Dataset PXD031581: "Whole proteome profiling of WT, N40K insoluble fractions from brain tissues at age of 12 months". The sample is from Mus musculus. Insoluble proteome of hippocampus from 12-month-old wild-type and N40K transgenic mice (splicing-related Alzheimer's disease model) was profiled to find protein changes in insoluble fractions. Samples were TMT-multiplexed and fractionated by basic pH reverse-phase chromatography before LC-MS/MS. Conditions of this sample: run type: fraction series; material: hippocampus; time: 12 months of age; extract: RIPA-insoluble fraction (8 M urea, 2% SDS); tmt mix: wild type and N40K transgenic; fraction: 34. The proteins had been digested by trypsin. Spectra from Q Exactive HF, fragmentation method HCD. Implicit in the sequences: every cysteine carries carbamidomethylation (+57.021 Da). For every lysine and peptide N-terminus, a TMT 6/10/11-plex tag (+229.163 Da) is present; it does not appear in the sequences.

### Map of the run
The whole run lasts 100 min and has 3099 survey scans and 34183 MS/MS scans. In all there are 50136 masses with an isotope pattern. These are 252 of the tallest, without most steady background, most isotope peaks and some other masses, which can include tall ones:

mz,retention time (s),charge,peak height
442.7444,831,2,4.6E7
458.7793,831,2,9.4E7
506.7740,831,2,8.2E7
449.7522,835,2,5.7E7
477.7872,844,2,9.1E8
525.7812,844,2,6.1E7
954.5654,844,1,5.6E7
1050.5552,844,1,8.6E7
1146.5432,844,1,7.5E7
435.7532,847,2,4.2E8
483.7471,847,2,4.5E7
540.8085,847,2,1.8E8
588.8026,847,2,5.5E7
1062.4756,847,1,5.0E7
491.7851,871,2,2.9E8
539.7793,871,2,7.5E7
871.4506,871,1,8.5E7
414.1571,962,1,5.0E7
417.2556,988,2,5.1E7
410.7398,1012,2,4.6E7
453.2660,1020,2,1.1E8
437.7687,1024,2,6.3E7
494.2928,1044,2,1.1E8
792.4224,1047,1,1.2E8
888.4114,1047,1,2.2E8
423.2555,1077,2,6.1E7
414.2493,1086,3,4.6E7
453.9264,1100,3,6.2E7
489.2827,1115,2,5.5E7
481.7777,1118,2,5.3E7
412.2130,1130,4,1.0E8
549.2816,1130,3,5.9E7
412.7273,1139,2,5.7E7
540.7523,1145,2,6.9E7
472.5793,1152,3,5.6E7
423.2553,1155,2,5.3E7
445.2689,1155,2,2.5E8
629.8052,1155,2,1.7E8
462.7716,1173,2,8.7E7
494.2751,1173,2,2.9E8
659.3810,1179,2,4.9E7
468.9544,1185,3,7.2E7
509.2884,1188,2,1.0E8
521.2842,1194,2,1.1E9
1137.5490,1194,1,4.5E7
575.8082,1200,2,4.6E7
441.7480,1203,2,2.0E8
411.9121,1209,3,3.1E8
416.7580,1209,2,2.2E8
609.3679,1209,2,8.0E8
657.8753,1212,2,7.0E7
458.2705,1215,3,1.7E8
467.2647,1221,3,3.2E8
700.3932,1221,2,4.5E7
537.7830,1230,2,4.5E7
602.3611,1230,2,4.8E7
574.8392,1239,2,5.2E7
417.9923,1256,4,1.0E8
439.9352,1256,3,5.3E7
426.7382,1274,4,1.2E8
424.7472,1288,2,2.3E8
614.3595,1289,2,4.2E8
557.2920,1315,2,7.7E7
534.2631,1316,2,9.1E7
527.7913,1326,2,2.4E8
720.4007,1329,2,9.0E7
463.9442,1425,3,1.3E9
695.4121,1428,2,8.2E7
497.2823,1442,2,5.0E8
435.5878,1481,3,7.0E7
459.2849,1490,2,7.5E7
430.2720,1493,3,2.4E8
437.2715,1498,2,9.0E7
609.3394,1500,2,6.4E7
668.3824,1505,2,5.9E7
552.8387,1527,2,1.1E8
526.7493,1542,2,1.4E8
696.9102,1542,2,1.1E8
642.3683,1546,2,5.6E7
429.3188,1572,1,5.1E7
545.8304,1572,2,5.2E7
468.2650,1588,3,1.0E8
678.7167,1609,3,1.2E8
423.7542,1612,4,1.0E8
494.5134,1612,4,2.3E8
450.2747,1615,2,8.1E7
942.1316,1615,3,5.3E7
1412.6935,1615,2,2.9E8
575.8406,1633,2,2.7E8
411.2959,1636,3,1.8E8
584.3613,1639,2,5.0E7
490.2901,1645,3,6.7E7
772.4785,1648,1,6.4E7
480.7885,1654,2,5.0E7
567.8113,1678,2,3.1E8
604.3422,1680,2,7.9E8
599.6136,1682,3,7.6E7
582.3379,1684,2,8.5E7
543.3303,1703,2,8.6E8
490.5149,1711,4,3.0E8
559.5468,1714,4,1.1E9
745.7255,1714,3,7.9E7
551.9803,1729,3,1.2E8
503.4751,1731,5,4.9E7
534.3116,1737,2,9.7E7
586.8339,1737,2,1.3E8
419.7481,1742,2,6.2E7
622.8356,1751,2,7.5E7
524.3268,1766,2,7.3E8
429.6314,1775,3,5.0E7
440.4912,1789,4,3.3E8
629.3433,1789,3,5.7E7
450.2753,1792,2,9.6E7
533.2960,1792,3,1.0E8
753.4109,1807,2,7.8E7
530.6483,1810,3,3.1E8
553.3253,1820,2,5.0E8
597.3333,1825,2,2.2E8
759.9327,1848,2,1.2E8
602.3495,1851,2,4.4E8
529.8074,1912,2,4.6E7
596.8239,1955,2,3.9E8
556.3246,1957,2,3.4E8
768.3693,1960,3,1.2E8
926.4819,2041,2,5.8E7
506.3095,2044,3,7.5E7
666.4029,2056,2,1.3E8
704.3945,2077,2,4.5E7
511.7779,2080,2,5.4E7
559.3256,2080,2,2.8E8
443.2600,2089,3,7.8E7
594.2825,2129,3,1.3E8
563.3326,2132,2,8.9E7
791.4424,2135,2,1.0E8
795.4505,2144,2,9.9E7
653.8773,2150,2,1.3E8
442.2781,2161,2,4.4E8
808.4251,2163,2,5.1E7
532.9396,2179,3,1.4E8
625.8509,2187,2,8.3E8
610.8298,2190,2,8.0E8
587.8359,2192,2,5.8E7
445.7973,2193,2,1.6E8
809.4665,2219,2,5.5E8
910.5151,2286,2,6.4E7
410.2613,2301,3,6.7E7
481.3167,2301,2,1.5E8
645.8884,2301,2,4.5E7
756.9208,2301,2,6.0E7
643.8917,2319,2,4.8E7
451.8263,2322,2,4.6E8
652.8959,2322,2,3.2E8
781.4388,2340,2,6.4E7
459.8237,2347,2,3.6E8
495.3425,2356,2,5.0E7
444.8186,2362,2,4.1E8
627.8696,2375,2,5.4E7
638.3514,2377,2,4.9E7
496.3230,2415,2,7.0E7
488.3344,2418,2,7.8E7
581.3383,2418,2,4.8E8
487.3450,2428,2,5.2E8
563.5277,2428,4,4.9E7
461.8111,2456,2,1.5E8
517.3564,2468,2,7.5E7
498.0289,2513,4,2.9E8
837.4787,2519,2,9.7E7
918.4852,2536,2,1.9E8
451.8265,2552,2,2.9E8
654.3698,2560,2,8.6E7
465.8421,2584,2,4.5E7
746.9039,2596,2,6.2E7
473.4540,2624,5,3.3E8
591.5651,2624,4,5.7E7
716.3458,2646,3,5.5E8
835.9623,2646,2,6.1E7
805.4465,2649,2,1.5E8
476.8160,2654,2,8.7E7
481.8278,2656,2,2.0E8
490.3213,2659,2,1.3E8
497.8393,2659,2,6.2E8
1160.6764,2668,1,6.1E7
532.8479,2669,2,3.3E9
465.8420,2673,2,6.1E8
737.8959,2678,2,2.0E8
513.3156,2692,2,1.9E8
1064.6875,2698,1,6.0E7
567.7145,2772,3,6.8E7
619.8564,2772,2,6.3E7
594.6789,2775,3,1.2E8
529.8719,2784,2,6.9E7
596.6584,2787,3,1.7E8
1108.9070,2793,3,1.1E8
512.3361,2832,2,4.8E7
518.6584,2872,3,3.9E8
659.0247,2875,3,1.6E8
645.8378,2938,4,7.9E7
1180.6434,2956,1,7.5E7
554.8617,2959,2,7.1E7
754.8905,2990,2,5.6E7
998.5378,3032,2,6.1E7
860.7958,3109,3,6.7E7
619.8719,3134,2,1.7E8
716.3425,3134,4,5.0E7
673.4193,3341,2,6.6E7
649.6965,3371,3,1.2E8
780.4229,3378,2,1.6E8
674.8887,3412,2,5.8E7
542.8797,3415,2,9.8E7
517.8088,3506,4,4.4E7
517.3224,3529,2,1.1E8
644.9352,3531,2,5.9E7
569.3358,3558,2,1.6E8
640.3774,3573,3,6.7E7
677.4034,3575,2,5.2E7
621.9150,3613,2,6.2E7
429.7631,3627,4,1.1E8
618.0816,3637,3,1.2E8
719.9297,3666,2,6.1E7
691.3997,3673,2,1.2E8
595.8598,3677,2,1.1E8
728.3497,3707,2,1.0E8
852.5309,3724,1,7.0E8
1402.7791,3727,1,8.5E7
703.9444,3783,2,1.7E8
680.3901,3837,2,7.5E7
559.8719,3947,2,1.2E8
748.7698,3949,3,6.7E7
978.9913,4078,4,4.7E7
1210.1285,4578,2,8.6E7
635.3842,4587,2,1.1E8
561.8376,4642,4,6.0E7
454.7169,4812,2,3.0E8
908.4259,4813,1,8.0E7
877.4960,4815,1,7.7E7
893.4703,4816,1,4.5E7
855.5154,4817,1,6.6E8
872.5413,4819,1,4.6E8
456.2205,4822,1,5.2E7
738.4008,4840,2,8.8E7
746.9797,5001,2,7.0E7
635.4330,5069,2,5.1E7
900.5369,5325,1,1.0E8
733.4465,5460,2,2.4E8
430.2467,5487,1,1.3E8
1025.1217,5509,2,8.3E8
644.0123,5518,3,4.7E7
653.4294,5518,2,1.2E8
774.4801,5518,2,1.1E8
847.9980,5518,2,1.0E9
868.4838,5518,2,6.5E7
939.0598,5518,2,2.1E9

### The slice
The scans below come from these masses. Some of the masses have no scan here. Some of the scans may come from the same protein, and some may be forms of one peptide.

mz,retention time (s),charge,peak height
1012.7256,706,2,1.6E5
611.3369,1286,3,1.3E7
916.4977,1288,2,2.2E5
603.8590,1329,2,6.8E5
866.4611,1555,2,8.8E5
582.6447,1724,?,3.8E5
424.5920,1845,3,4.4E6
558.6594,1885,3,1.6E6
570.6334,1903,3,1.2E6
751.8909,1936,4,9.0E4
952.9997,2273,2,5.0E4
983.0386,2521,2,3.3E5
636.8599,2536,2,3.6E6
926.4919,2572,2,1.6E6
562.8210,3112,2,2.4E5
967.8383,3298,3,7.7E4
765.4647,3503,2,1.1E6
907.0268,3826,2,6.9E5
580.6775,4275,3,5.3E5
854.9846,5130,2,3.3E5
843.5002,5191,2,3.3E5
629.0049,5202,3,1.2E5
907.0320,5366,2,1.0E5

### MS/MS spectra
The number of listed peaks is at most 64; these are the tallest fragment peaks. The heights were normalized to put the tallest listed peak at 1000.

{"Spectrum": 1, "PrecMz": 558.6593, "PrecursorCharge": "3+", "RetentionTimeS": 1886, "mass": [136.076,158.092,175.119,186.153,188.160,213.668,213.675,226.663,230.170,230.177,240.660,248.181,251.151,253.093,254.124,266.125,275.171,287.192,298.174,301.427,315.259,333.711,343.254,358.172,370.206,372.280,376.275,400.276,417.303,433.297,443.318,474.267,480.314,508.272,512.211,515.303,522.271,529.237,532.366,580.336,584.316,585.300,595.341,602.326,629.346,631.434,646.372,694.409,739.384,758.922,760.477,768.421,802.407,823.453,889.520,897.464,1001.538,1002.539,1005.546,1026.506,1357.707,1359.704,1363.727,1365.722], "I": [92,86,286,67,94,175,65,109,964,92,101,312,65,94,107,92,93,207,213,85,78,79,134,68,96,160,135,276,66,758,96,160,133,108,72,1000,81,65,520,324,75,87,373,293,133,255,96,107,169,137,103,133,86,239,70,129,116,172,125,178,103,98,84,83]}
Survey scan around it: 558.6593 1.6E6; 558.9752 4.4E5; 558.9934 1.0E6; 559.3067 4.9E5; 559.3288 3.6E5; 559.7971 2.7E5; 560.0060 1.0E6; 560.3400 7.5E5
Peak identities: 376.275: y1, 433.297: y2, 532.366: y3, 631.434: y4, 760.477: y5, 889.520: y6, 580.336: y8^2+, 287.192: b1, 400.276: b2, 515.303: b3, 629.346: b4, 522.271: b7^2+, 768.421: b5-NH3, 897.464: b6-NH3, 1026.506: b7-NH3, 372.280: a2, 529.237: internal NREE, 230.170: intact tag
Candidates: {"GLDNREEVVGK": "99%"}
From: Inactive tyrosine-protein kinase PEAK1 (Peak1, Q69Z38)

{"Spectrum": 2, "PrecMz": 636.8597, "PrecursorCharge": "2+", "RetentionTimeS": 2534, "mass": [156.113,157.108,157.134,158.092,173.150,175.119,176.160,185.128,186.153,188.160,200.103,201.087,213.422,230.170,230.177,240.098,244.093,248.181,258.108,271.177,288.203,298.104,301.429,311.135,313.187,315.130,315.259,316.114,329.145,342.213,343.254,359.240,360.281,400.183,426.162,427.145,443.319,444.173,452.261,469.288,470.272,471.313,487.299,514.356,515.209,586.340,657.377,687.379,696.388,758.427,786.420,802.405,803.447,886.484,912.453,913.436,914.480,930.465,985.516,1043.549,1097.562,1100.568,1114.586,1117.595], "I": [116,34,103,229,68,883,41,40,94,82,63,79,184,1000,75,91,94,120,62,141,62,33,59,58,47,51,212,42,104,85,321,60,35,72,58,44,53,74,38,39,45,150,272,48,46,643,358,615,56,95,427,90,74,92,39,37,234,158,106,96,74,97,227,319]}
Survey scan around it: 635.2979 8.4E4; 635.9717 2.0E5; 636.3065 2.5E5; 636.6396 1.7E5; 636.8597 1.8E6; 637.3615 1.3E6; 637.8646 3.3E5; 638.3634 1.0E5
Peak identities: 175.119: y1, 288.203: y2, 359.240: y3, 487.299: y4, 687.379: y6, 802.405: y7, 930.465: y8, 343.254: b1, 471.313: b2, 586.340: b3, 657.377: b4, 786.420: b5, 914.480: b6, 985.516: b7, 157.108: y1-H2O, 158.092: y1-NH3, 271.177: y2-NH3, 342.213: y3-NH3, 469.288: y4-H2O, 470.272: y4-NH3, 912.453: y8-H2O, 913.436: y8-NH3, 315.259: a1, 443.319: a2, 758.427: a5, 886.484: a6, 157.134: internal AL-CO, 185.128: internal AL, 200.103: internal QA, 201.087: internal AE, 240.098: internal EQ-H2O, 244.093: internal QD, 258.108: internal EQ, 298.104: internal DAE-H2O, 311.135: internal AEQ-H2O, 313.187: internal QAL, 315.130: internal QDA, 316.114: internal DAE, 329.145: internal AEQ, 400.183: internal AEQA, 444.173: internal QDAE, 230.170: intact tag
Candidates: {"LQDAEQALR": "99%"}
From: Tektin-4 (Tekt4, Q149S1)

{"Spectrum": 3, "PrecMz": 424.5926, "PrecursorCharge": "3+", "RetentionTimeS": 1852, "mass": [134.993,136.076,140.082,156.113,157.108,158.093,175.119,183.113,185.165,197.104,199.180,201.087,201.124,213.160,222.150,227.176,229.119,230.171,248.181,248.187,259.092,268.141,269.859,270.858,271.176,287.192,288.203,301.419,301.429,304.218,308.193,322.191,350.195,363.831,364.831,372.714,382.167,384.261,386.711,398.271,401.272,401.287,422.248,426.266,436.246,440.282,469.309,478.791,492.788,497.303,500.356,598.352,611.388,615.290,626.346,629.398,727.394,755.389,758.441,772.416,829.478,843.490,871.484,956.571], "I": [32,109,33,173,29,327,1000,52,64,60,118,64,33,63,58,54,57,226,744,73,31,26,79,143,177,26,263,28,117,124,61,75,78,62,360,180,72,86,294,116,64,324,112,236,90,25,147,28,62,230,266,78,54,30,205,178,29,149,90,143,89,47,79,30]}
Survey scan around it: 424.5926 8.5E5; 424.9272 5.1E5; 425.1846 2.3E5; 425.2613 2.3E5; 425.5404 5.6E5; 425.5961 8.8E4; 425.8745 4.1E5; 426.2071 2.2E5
Peak identities: 175.119: y1, 288.203: y2, 401.287: y3, 500.356: y4, 629.398: y5, 758.441: y6, 829.478: y7, 287.192: b1, 222.150: b2^2+, 322.191: b4^2+, 772.416: b5, 386.711: b5^2+, 871.484: b6, 436.246: b6^2+, 492.788: b7^2+, 157.108: y1-H2O, 158.093: y1-NH3, 271.176: y2-NH3, 384.261: y3-NH3, 611.388: y5-H2O, 426.266: b2-NH3, 497.303: b3-NH3, 626.346: b4-NH3, 755.389: b5-NH3, 843.490: a6, 185.165: internal VL-CO, 199.180: internal LL-CO, 201.087: internal AE, 201.124: internal EV-CO, 213.160: internal VL, 227.176: internal LL, 229.119: internal EV, 259.092: internal EE, 230.171: intact tag
Candidates: {"GRAEEVLLR": "99%"}
From: Inactive tyrosine-protein kinase PEAK1 (Peak1, Q69Z38)

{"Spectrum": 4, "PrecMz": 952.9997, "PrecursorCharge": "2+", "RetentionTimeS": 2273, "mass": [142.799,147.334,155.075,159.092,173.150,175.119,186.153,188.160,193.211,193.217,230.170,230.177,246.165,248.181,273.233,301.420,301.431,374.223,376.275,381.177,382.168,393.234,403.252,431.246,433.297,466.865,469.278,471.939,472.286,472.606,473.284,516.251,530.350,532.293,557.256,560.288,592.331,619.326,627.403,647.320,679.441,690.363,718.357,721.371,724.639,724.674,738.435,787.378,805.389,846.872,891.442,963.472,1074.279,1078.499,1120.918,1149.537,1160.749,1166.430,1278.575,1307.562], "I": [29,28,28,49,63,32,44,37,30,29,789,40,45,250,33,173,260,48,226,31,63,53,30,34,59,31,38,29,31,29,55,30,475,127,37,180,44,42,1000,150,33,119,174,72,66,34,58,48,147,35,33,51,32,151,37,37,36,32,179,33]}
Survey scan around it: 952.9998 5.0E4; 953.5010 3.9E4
Peak identities: 376.275: y1, 433.297: y2, 530.350: y3, 627.403: y4, 374.223: b2, 431.246: b3, 560.288: b4, 647.320: b5, 718.357: b6, 805.389: b7, 1078.499: b9, 1149.537: b10, 1278.575: b11, 738.435: y5-H2O, 787.378: b7-H2O, 403.252: a3, 532.293: a4, 619.326: a5, 690.363: a6, 381.177: internal EPPG, 159.092: immonium W, 230.170: intact tag
Candidates: {"GSGESASWSAEPPGK": "90%"}
From: GRB2-associated-binding protein 2 (Gab2, Q9Z1S8)

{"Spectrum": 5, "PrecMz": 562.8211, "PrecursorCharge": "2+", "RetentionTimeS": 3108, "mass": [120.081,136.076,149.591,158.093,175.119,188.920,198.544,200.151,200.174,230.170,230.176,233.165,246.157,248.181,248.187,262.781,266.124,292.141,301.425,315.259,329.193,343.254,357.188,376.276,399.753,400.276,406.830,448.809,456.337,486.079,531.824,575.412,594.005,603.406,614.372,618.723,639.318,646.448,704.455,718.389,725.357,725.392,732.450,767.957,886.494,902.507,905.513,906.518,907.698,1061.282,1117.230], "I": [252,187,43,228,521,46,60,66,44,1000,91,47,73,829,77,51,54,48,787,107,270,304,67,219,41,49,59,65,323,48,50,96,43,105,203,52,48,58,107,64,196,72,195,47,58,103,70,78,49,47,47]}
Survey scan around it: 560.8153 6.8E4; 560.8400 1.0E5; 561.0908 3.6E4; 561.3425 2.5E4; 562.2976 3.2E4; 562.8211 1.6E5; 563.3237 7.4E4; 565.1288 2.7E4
Peak identities: 175.119: y1, 246.157: y2, 343.254: b1, 456.337: b2, 603.406: b3, 732.450: b4, 158.093: y1-NH3, 329.193: y3-CH4SO, 718.389: y6-CH4SO, 315.259: a1, 575.412: a3, 704.455: a4, 120.081: immonium F, 230.170: intact tag
Candidates: {"LLFEM[Oxidation]AR": "99%"}
From: Katanin p60 ATPase-containing subunit A-like 1 (Katnal1, Q8K0T4) (or a close relative)

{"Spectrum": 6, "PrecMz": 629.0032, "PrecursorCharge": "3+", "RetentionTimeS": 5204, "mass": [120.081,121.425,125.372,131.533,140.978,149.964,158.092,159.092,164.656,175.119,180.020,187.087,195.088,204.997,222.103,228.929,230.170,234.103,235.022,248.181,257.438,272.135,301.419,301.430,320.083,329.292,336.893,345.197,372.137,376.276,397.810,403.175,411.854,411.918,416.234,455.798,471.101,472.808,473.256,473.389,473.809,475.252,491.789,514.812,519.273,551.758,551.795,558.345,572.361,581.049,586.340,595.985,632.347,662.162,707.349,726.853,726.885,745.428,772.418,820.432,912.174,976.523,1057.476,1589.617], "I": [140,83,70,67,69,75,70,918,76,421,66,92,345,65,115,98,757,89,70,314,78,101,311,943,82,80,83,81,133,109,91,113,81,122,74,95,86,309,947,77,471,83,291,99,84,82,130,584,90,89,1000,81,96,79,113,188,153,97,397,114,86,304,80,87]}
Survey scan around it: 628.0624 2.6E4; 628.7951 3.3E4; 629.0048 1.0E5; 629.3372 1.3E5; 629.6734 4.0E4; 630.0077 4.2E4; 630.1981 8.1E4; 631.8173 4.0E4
Peak identities: 175.119: y1, 519.273: y4, 707.349: y6, 820.432: y7, 976.523: y9, 345.197: b1, 416.234: b2, 473.256: b3, 586.340: b4, 772.418: b5, 158.092: y1-NH3, 272.135: y2-NH3, 403.175: y3-NH3, 558.345: a4, 159.092: immonium W, 230.170: intact tag
Candidates: {"DAGLWHGVLTSVMNR": "99%"}
From: Disco-interacting protein 2 homolog A (Dip2a, Q8BWT5)

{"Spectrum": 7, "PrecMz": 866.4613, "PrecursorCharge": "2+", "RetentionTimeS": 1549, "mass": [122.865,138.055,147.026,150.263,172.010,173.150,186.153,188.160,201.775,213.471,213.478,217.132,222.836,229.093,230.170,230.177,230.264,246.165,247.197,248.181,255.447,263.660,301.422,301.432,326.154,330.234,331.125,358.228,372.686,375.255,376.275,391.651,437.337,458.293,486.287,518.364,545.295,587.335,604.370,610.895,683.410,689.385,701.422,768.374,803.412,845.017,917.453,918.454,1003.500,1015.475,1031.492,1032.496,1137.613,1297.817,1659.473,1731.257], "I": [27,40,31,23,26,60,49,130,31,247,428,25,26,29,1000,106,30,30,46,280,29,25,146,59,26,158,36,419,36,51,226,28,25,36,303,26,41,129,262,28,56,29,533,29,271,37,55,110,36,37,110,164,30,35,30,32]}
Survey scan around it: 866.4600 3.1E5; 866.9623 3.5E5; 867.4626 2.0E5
Peak identities: 376.275: y1, 604.370: y3, 701.422: y4, 358.228: b1, 486.287: b2, 587.335: b3, 803.412: b5, 917.453: b6, 1031.492: b7, 683.410: y4-H2O, 330.234: a1, 458.293: a2, 1003.500: a7, 326.154: internal PPM, 331.125: internal TDN, 230.170: intact tag
Candidates: {"QQTTDNNPPMK": "99%"}
From: E3 ubiquitin-protein ligase RMND5A (Rmnd5a, Q80YQ8)

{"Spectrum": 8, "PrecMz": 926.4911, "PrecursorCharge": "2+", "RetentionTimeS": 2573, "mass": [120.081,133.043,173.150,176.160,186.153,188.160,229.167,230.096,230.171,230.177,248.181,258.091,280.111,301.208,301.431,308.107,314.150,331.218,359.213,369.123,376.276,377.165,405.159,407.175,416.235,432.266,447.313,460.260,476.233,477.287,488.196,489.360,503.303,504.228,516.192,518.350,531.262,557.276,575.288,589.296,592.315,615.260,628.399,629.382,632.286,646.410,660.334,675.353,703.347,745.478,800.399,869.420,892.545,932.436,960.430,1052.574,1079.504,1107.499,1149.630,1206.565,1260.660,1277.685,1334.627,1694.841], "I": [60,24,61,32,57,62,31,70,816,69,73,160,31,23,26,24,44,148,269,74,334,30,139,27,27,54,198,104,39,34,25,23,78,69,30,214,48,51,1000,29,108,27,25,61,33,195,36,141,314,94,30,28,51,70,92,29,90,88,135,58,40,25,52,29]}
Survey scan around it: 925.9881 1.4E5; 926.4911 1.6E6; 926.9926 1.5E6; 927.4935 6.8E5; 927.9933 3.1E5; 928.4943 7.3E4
Peak identities: 376.276: y1, 447.313: y2, 518.350: y3, 646.410: y4, 745.478: y5, 892.545: y6, 1052.574: y7, 1149.630: y8, 1277.685: y9, 359.213: b1, 460.260: b2, 575.288: b3, 703.347: b4, 800.399: b5, 960.430: b6, 1107.499: b7, 1206.565: b8, 1334.627: b9, 628.399: y4-H2O, 629.382: y4-NH3, 1260.660: y9-NH3, 557.276: b3-H2O, 331.218: a1, 432.266: a2, 675.353: a4, 932.436: a6, 1079.504: a7, 230.096: internal PC-CO, 258.091: internal PC, 280.111: internal CF-CO, 308.107: internal CF, 405.159: internal PCF, 407.175: internal CFV, 504.228: internal PCFV, 632.286: internal PCFVQ, 120.081: immonium F, 133.043: immonium C(cam), 230.171: intact tag
Candidates: {"ETDQPCFVQAAK": "99%"}
From: Tripartite motif-containing protein 46 (Trim46, Q7TNM2)

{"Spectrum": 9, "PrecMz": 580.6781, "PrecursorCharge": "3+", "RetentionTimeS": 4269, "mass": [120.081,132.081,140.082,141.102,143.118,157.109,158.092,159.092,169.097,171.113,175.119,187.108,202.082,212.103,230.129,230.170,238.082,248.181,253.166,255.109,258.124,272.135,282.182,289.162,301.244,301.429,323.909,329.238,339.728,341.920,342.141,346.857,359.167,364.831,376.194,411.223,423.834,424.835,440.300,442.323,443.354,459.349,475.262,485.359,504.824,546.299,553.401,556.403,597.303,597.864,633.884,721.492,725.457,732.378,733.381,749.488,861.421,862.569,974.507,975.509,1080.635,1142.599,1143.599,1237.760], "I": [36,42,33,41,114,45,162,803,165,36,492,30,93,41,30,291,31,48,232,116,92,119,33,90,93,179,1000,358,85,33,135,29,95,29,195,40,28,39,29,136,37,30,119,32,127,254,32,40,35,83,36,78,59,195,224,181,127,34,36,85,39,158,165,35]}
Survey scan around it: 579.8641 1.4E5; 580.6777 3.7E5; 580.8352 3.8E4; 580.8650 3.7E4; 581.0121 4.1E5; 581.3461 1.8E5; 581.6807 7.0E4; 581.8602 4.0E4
Peak identities: 175.119: y1, 289.162: y2, 376.194: y3, 475.262: y4, 546.299: y5, 732.378: y6, 861.421: y7, 974.507: y8, 1142.599: y10, 329.238: b1, 442.323: b2, 440.300: b6^2+, 504.824: b7^2+, 597.864: b8^2+, 157.109: y1-H2O, 158.092: y1-NH3, 272.135: y2-NH3, 359.167: y3-NH3, 339.728: b4-NH3^2+, 749.488: b5-NH3, 862.569: b6-NH3, 301.244: a1, 141.102: internal PA-CO, 143.118: internal AV-CO, 169.097: internal PA, 171.113: internal AV, 187.108: internal VS, 202.082: internal SN, 230.129: internal WA-CO, 258.124: internal WA, 282.182: internal PAL, 411.223: internal PALE, 597.303: internal PALEW, 159.092: immonium W, 230.170: intact tag, 1143.599: y10 iso1
Candidates: {"VLRPALEWAVSNR": "99%"}
From: E3 ubiquitin-protein ligase RMND5A (Rmnd5a, Q80YQ8)

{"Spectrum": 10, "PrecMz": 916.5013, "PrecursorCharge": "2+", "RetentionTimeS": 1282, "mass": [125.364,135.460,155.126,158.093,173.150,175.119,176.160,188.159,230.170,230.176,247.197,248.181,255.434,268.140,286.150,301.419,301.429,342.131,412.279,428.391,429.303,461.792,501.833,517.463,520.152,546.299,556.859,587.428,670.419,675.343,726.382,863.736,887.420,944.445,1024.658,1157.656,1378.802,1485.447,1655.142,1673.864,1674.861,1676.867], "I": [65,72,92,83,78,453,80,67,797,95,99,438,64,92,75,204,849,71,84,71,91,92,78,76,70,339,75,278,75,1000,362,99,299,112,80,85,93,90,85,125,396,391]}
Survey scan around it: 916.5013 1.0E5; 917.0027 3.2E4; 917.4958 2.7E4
Peak identities: 175.119: y1, 546.299: y5, 675.343: y6, 887.420: y8, 587.428: b1, 1157.656: b6, 158.093: y1-NH3, 286.150: y2-NH3, 342.131: internal PDE, 230.170: intact tag
Candidates: {"KQETPDEVGSQR": "90%"}
From: Protein kinase C epsilon type (Prkce, P16054)

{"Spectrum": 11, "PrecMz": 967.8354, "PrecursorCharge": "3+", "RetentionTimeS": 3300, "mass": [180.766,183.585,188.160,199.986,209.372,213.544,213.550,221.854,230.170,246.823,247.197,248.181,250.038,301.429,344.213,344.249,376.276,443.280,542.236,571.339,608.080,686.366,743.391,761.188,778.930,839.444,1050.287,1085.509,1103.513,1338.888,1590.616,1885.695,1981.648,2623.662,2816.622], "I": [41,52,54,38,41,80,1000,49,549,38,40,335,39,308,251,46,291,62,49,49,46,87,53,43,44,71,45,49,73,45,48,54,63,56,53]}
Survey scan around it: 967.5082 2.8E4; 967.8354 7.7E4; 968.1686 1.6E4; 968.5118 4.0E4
Peak identities: 376.276: y1, 839.444: y6, 344.213: b1, 443.280: b2, 571.339: b3, 686.366: b4, 743.391: b5, 1103.513: b9, 1085.509: b9-H2O, 230.170: intact tag
Candidates: {"NVQDGASDSEIPKFDGAGYDK with an M+1 precursor": "90%"}
From: Katanin p60 ATPase-containing subunit A-like 1 (Katnal1, Q8K0T4)

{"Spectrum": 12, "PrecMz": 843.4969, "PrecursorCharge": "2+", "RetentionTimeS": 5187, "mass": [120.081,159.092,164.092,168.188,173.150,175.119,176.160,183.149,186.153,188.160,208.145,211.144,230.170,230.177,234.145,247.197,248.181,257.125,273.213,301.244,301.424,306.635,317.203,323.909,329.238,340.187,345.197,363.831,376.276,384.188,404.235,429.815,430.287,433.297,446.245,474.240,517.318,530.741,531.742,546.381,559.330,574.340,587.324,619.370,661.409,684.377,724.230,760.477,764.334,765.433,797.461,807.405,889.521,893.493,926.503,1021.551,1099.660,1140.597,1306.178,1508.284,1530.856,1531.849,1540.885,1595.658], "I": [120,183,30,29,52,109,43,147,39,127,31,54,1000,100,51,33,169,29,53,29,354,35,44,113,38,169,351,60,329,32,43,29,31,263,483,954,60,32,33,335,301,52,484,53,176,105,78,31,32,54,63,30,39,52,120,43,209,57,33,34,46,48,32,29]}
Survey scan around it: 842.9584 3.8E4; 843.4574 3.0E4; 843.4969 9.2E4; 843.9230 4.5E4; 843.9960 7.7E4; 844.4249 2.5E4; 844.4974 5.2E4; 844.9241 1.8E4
Peak identities: 376.276: y1, 433.297: y2, 546.381: y3, 661.409: y4, 760.477: y5, 889.521: y6, 1099.660: y8, 345.197: b1, 474.240: b2, 587.324: b3, 684.377: b4, 797.461: b5, 926.503: b6, 1140.597: b8, 317.203: a1, 446.245: a2, 559.330: a3, 183.149: internal LP-CO, 211.144: internal LP, 340.187: internal ELP, 230.170: intact tag
Candidates: {"DELPIEVDLGK": "90%"}
From: E3 ubiquitin-protein ligase RMND5A (Rmnd5a, Q80YQ8)

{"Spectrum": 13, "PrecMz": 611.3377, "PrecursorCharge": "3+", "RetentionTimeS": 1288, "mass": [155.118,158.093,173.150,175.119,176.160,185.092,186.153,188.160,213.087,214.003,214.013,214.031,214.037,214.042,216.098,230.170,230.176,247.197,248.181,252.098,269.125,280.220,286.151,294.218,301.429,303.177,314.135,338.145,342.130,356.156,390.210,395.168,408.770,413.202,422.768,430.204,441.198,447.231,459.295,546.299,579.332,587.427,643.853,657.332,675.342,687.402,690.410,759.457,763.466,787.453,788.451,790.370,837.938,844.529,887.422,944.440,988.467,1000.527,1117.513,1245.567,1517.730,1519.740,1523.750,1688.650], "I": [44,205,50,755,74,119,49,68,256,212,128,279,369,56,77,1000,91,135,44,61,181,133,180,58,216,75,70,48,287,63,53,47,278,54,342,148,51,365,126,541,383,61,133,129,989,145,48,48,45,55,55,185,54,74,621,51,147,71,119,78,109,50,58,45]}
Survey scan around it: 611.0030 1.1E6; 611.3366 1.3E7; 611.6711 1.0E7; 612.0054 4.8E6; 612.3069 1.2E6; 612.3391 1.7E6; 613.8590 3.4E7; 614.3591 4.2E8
The same neutral mass as scan 10, in a different charge state and at about the same time. Recurring here: that scan's b1, y1, y5, y6 and y8.
Peak identities: 175.119: y1, 303.177: y2, 390.210: y3, 447.231: y4, 546.299: y5, 675.342: y6, 790.370: y7, 887.422: y8, 988.467: y9, 1117.513: y10, 1245.567: y11, 587.427: b1, 294.218: b1^2+, 844.529: b3, 422.768: b3^2+, 579.332: b6^2+, 643.853: b7^2+, 158.093: y1-NH3, 286.151: y2-NH3, 430.204: y4-NH3, 657.332: y6-H2O, 185.092: internal PD-CO, 213.087: internal PD, 216.098: internal SQ, 314.135: internal TPD, 342.130: internal PDE, 441.198: internal PDEV, 230.170: intact tag
Candidates: {"KQETPDEVGSQR": "99%"}
From: Protein kinase C epsilon type (Prkce, P16054)

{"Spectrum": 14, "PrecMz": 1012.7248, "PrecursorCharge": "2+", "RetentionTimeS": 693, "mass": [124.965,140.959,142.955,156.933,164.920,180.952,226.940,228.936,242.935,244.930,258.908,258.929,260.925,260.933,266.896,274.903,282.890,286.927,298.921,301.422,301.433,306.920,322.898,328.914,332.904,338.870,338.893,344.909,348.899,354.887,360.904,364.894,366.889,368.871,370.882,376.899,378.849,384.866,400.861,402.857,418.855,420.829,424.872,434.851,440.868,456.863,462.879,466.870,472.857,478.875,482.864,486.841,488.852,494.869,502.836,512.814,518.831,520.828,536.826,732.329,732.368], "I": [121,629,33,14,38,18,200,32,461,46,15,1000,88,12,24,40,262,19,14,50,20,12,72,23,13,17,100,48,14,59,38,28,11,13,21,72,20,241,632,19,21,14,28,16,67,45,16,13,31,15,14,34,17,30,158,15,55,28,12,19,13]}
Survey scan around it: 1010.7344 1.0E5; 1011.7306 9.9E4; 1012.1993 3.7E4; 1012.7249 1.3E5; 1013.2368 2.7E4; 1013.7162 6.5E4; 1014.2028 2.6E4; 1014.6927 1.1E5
Peak identities: nothing assigned
Candidates: not identified

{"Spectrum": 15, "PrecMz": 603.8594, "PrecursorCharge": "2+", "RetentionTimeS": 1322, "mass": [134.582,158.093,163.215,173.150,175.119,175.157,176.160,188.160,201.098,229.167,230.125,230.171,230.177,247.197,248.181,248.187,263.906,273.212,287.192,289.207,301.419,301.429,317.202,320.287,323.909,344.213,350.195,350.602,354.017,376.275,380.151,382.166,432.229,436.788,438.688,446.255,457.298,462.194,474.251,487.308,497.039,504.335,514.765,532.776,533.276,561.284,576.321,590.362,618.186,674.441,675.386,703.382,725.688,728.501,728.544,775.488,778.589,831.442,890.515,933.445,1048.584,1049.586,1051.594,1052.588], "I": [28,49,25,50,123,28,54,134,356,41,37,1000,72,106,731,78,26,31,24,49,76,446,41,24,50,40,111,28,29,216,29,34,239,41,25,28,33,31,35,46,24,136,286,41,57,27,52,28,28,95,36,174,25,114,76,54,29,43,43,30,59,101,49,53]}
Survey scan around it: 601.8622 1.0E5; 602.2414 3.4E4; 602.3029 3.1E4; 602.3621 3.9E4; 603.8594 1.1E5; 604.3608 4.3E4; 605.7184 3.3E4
Peak identities: 376.275: y1, 504.335: y2, 674.441: y4, 775.488: y5, 890.515: y6, 317.202: b1, 432.229: b2, 533.276: b3, 703.382: b5, 831.442: b6, 487.308: y2-NH3, 289.207: a1, 675.386: a5, 230.171: intact tag
Candidates: {"SDTAVQK": "98%"}
From: GRB2-associated-binding protein 2 (Gab2, Q9Z1S8)

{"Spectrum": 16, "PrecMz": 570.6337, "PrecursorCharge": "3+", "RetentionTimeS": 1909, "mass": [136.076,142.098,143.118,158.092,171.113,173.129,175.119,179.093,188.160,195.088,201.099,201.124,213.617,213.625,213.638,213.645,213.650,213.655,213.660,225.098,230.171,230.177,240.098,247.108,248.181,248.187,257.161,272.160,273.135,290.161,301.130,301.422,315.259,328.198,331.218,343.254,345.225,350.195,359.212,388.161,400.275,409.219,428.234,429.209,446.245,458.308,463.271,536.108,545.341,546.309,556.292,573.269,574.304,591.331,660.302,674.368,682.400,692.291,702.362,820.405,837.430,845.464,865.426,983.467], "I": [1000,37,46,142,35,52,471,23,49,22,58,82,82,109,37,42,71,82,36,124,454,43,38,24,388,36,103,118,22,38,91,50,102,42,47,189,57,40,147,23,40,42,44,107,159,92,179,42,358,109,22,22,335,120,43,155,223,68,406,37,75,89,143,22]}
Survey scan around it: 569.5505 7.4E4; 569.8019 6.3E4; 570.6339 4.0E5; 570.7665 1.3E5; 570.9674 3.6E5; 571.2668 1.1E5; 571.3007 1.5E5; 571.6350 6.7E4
Peak identities: 175.119: y1, 345.225: y3, 458.308: y4, 545.341: y5, 682.400: y6, 845.464: y7, 359.212: b1, 446.245: b2, 574.304: b3, 702.362: b4, 865.426: b5, 158.092: y1-NH3, 257.161: y2-NH3, 328.198: y3-NH3, 428.234: b2-H2O, 556.292: b3-H2O, 331.218: a1, 546.309: a3, 674.368: a4, 837.430: a5, 143.118: internal AV-CO, 171.113: internal AV, 173.129: internal SL-CO, 201.124: internal SL, 225.098: internal HS, 272.160: internal SLA, 273.135: internal YH-CO, 301.130: internal YH, 388.161: internal YHS, 409.219: internal HSLA, 136.076: immonium Y, 230.171: intact tag
Candidates: {"ESQQYYHSLAVR": "99%"}
From: Inactive tyrosine-protein kinase PEAK1 (Peak1, Q69Z38)

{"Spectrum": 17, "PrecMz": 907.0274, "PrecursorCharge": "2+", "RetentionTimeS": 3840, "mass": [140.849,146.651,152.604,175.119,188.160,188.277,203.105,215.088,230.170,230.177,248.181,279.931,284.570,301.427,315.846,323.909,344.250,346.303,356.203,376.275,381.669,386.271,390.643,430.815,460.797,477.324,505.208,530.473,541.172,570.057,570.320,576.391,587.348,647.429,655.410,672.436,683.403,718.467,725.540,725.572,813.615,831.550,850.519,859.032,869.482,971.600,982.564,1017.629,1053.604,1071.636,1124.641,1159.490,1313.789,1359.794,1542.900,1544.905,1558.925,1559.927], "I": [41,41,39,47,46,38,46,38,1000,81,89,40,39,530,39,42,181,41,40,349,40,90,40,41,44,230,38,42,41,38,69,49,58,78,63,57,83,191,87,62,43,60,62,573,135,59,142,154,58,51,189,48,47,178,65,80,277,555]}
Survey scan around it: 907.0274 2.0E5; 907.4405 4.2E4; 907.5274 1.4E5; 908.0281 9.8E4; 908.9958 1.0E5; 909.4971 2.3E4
Peak identities: nothing assigned
Candidates: no confident match

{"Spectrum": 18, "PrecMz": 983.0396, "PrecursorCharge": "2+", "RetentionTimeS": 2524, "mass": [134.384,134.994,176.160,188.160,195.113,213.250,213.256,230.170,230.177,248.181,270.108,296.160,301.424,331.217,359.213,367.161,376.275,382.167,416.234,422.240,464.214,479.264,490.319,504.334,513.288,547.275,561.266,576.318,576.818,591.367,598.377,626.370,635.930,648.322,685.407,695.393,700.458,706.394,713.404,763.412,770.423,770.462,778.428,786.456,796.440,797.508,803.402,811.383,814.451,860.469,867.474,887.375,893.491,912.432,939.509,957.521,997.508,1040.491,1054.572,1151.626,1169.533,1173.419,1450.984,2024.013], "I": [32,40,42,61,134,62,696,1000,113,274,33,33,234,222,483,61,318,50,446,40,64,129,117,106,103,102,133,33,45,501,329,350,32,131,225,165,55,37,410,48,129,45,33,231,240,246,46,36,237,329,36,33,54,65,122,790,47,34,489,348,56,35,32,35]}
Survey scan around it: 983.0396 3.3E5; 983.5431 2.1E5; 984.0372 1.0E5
Peak identities: 376.275: y1, 490.319: y3, 591.367: y4, 706.394: y5, 763.412: y6, 860.469: y7, 957.521: y8, 479.264: y8^2+, 1054.572: y9, 1151.626: y10, 576.318: y10^2+, 359.213: b1, 416.234: b2, 513.288: b3, 626.370: b4, 713.404: b5, 814.451: b6, 939.509: y8-H2O, 695.393: b5-H2O, 796.440: b6-H2O, 893.491: b7-H2O, 331.217: a1, 598.377: a4, 685.407: a5, 786.456: a6, 195.113: internal PP, 270.108: internal PGD, 296.160: internal TPP, 367.161: internal PPGD, 464.214: internal PPPGD, 561.266: internal PPPPGD, 230.170: intact tag, 576.818: y10^2+ iso1
Candidates: {"EGPLSTPPPPGDTGGK": "99%"}
From: AP-4 complex accessory subunit RUSC1 (Rusc1, Q8BG26)
Another precursor seems to contribute: GEMTYTQEPPVQK (2+), giving 504.334: y2, 547.275: b3, 648.322: b4, 700.458: y4, 797.508: y5, 811.383: b5, 912.432: b6, 1040.491: b7, 1169.533: b8

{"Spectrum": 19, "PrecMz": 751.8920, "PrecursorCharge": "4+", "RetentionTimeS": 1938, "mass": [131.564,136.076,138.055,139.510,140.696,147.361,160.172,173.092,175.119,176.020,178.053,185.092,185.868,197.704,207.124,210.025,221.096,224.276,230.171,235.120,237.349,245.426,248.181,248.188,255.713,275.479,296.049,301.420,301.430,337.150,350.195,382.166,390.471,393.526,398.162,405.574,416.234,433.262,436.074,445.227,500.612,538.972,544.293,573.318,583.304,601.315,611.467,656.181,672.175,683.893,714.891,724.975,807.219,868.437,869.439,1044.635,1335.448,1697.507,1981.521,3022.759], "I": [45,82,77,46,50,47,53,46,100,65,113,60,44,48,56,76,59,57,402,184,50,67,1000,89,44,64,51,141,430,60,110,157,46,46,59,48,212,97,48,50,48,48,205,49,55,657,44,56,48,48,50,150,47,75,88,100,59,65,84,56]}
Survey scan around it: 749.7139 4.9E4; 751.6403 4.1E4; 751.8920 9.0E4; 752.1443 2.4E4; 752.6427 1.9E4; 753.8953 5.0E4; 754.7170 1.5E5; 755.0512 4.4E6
Peak identities: nothing assigned
Candidates: none found

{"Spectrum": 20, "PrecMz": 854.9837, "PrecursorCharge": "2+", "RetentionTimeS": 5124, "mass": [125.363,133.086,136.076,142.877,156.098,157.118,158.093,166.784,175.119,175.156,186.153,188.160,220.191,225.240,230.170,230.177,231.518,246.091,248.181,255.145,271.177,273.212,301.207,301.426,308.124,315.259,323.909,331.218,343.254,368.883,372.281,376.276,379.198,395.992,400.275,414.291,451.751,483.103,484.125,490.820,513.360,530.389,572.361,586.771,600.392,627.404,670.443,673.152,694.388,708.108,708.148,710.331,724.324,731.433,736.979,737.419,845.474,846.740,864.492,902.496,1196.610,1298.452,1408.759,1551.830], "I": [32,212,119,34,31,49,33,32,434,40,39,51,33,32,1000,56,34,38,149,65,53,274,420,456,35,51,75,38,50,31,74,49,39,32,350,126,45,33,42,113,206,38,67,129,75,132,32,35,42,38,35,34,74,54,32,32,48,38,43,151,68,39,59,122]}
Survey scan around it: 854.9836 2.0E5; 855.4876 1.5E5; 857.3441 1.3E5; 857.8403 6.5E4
Peak identities: 175.119: y1, 694.388: y6, 864.492: y8, 1196.610: y11, 1408.759: y13, 301.207: b1, 400.275: b2, 513.360: b3, 600.392: b4, 731.433: b5, 845.474: b6, 902.496: b7, 158.093: y1-NH3, 271.177: y2-NH3, 273.212: a1, 372.281: a2, 308.124: internal SYG, 136.076: immonium Y, 230.170: intact tag
Candidates: {"AVLSMNGLSYGVIR": "99%"}
From: Disco-interacting protein 2 homolog A (Dip2a, Q8BWT5)

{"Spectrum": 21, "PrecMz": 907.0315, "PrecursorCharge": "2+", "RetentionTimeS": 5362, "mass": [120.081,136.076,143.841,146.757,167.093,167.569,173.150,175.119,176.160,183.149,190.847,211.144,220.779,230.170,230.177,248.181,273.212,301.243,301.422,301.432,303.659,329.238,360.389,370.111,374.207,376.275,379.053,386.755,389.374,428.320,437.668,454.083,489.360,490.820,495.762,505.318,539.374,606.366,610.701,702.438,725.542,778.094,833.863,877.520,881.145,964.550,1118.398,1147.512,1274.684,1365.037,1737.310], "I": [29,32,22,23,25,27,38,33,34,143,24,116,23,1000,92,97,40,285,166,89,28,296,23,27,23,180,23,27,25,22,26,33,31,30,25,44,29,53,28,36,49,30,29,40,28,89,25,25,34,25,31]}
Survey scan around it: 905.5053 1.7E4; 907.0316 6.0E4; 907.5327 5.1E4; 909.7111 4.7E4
Peak identities: 376.275: y1, 505.318: y2, 606.366: y3, 877.520: y6, 964.550: y7, 1274.684: y9, 329.238: b1, 539.374: b3, 702.438: b4, 301.243: a1, 374.207: internal PIY, 120.081: immonium F, 136.076: immonium Y, 230.170: intact tag
Candidates: {"VPIYFSTGLTEK": "99%"}
From: Integrator complex subunit 11 (Ints11, Q9CWS4)

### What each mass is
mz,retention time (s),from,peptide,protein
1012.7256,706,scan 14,unknown,-
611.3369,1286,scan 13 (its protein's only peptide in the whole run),KQETPDEVGSQR,Prkce (rests on one peptide)
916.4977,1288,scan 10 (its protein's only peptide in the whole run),KQETPDEVGSQR,Prkce (rests on one peptide)
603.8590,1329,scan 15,SDTAVQK,Gab2
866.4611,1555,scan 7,QQTTDNNPPMK,Rmnd5a
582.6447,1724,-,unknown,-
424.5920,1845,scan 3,GRAEEVLLR,Peak1
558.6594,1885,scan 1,GLDNREEVVGK,Peak1
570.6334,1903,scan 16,ESQQYYHSLAVR,Peak1
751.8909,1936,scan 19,unknown,-
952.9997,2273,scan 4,GSGESASWSAEPPGK,Gab2
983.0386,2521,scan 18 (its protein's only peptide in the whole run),EGPLSTPPPPGDTGGK,Rusc1 (rests on one peptide)
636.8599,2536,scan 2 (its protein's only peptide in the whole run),LQDAEQALR,Tekt4 (rests on one peptide)
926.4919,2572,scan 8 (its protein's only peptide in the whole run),ETDQPCFVQAAK,Trim46 (rests on one peptide)
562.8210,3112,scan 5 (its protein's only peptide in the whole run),LLFEM[Oxidation]AR,Katnal1 (or a close relative) (rests on one peptide)
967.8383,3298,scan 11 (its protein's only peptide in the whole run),NVQDGASDSEIPKFDGAGYDK with an M+1 precursor,Katnal1 (rests on one peptide)
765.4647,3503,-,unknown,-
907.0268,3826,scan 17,unknown,-
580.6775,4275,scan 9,VLRPALEWAVSNR,Rmnd5a
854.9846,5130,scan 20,AVLSMNGLSYGVIR,Dip2a
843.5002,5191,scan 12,DELPIEVDLGK,Rmnd5a
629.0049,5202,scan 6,DAGLWHGVLTSVMNR,Dip2a
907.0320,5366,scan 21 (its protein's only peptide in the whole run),VPIYFSTGLTEK,Ints11 (rests on one peptide)

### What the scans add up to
- Scans 1, 3 and 16: 3 peptides of Inactive tyrosine-protein kinase PEAK1 (Peak1, Q69Z38). These scans cover residues 1011-1019, 1268-1278 and 1356-1367 of its 1735 residues.
- Scans 4 and 15: 2 peptides of GRB2-associated-binding protein 2 (Gab2, Q9Z1S8). These scans cover residues 220-226 and 412-426 of its 665 residues.
- Scans 5 and 11: 2 peptides of Katanin p60 ATPase-containing subunit A-like 1 (Katnal1, Q8K0T4). These scans cover residues 166-186 and 289-295 of its 488 residues. 1 of the peptides could also come from a close relative.
- Scans 6 and 20: 2 peptides of Disco-interacting protein 2 homolog A (Dip2a, Q8BWT5). These scans cover residues 512-526 and 643-656 of its 1523 residues.
- Scans 7, 9 and 12: 3 peptides of E3 ubiquitin-protein ligase RMND5A (Rmnd5a, Q80YQ8). These scans cover residues 168-180, 316-326 and 341-351 of its 391 residues.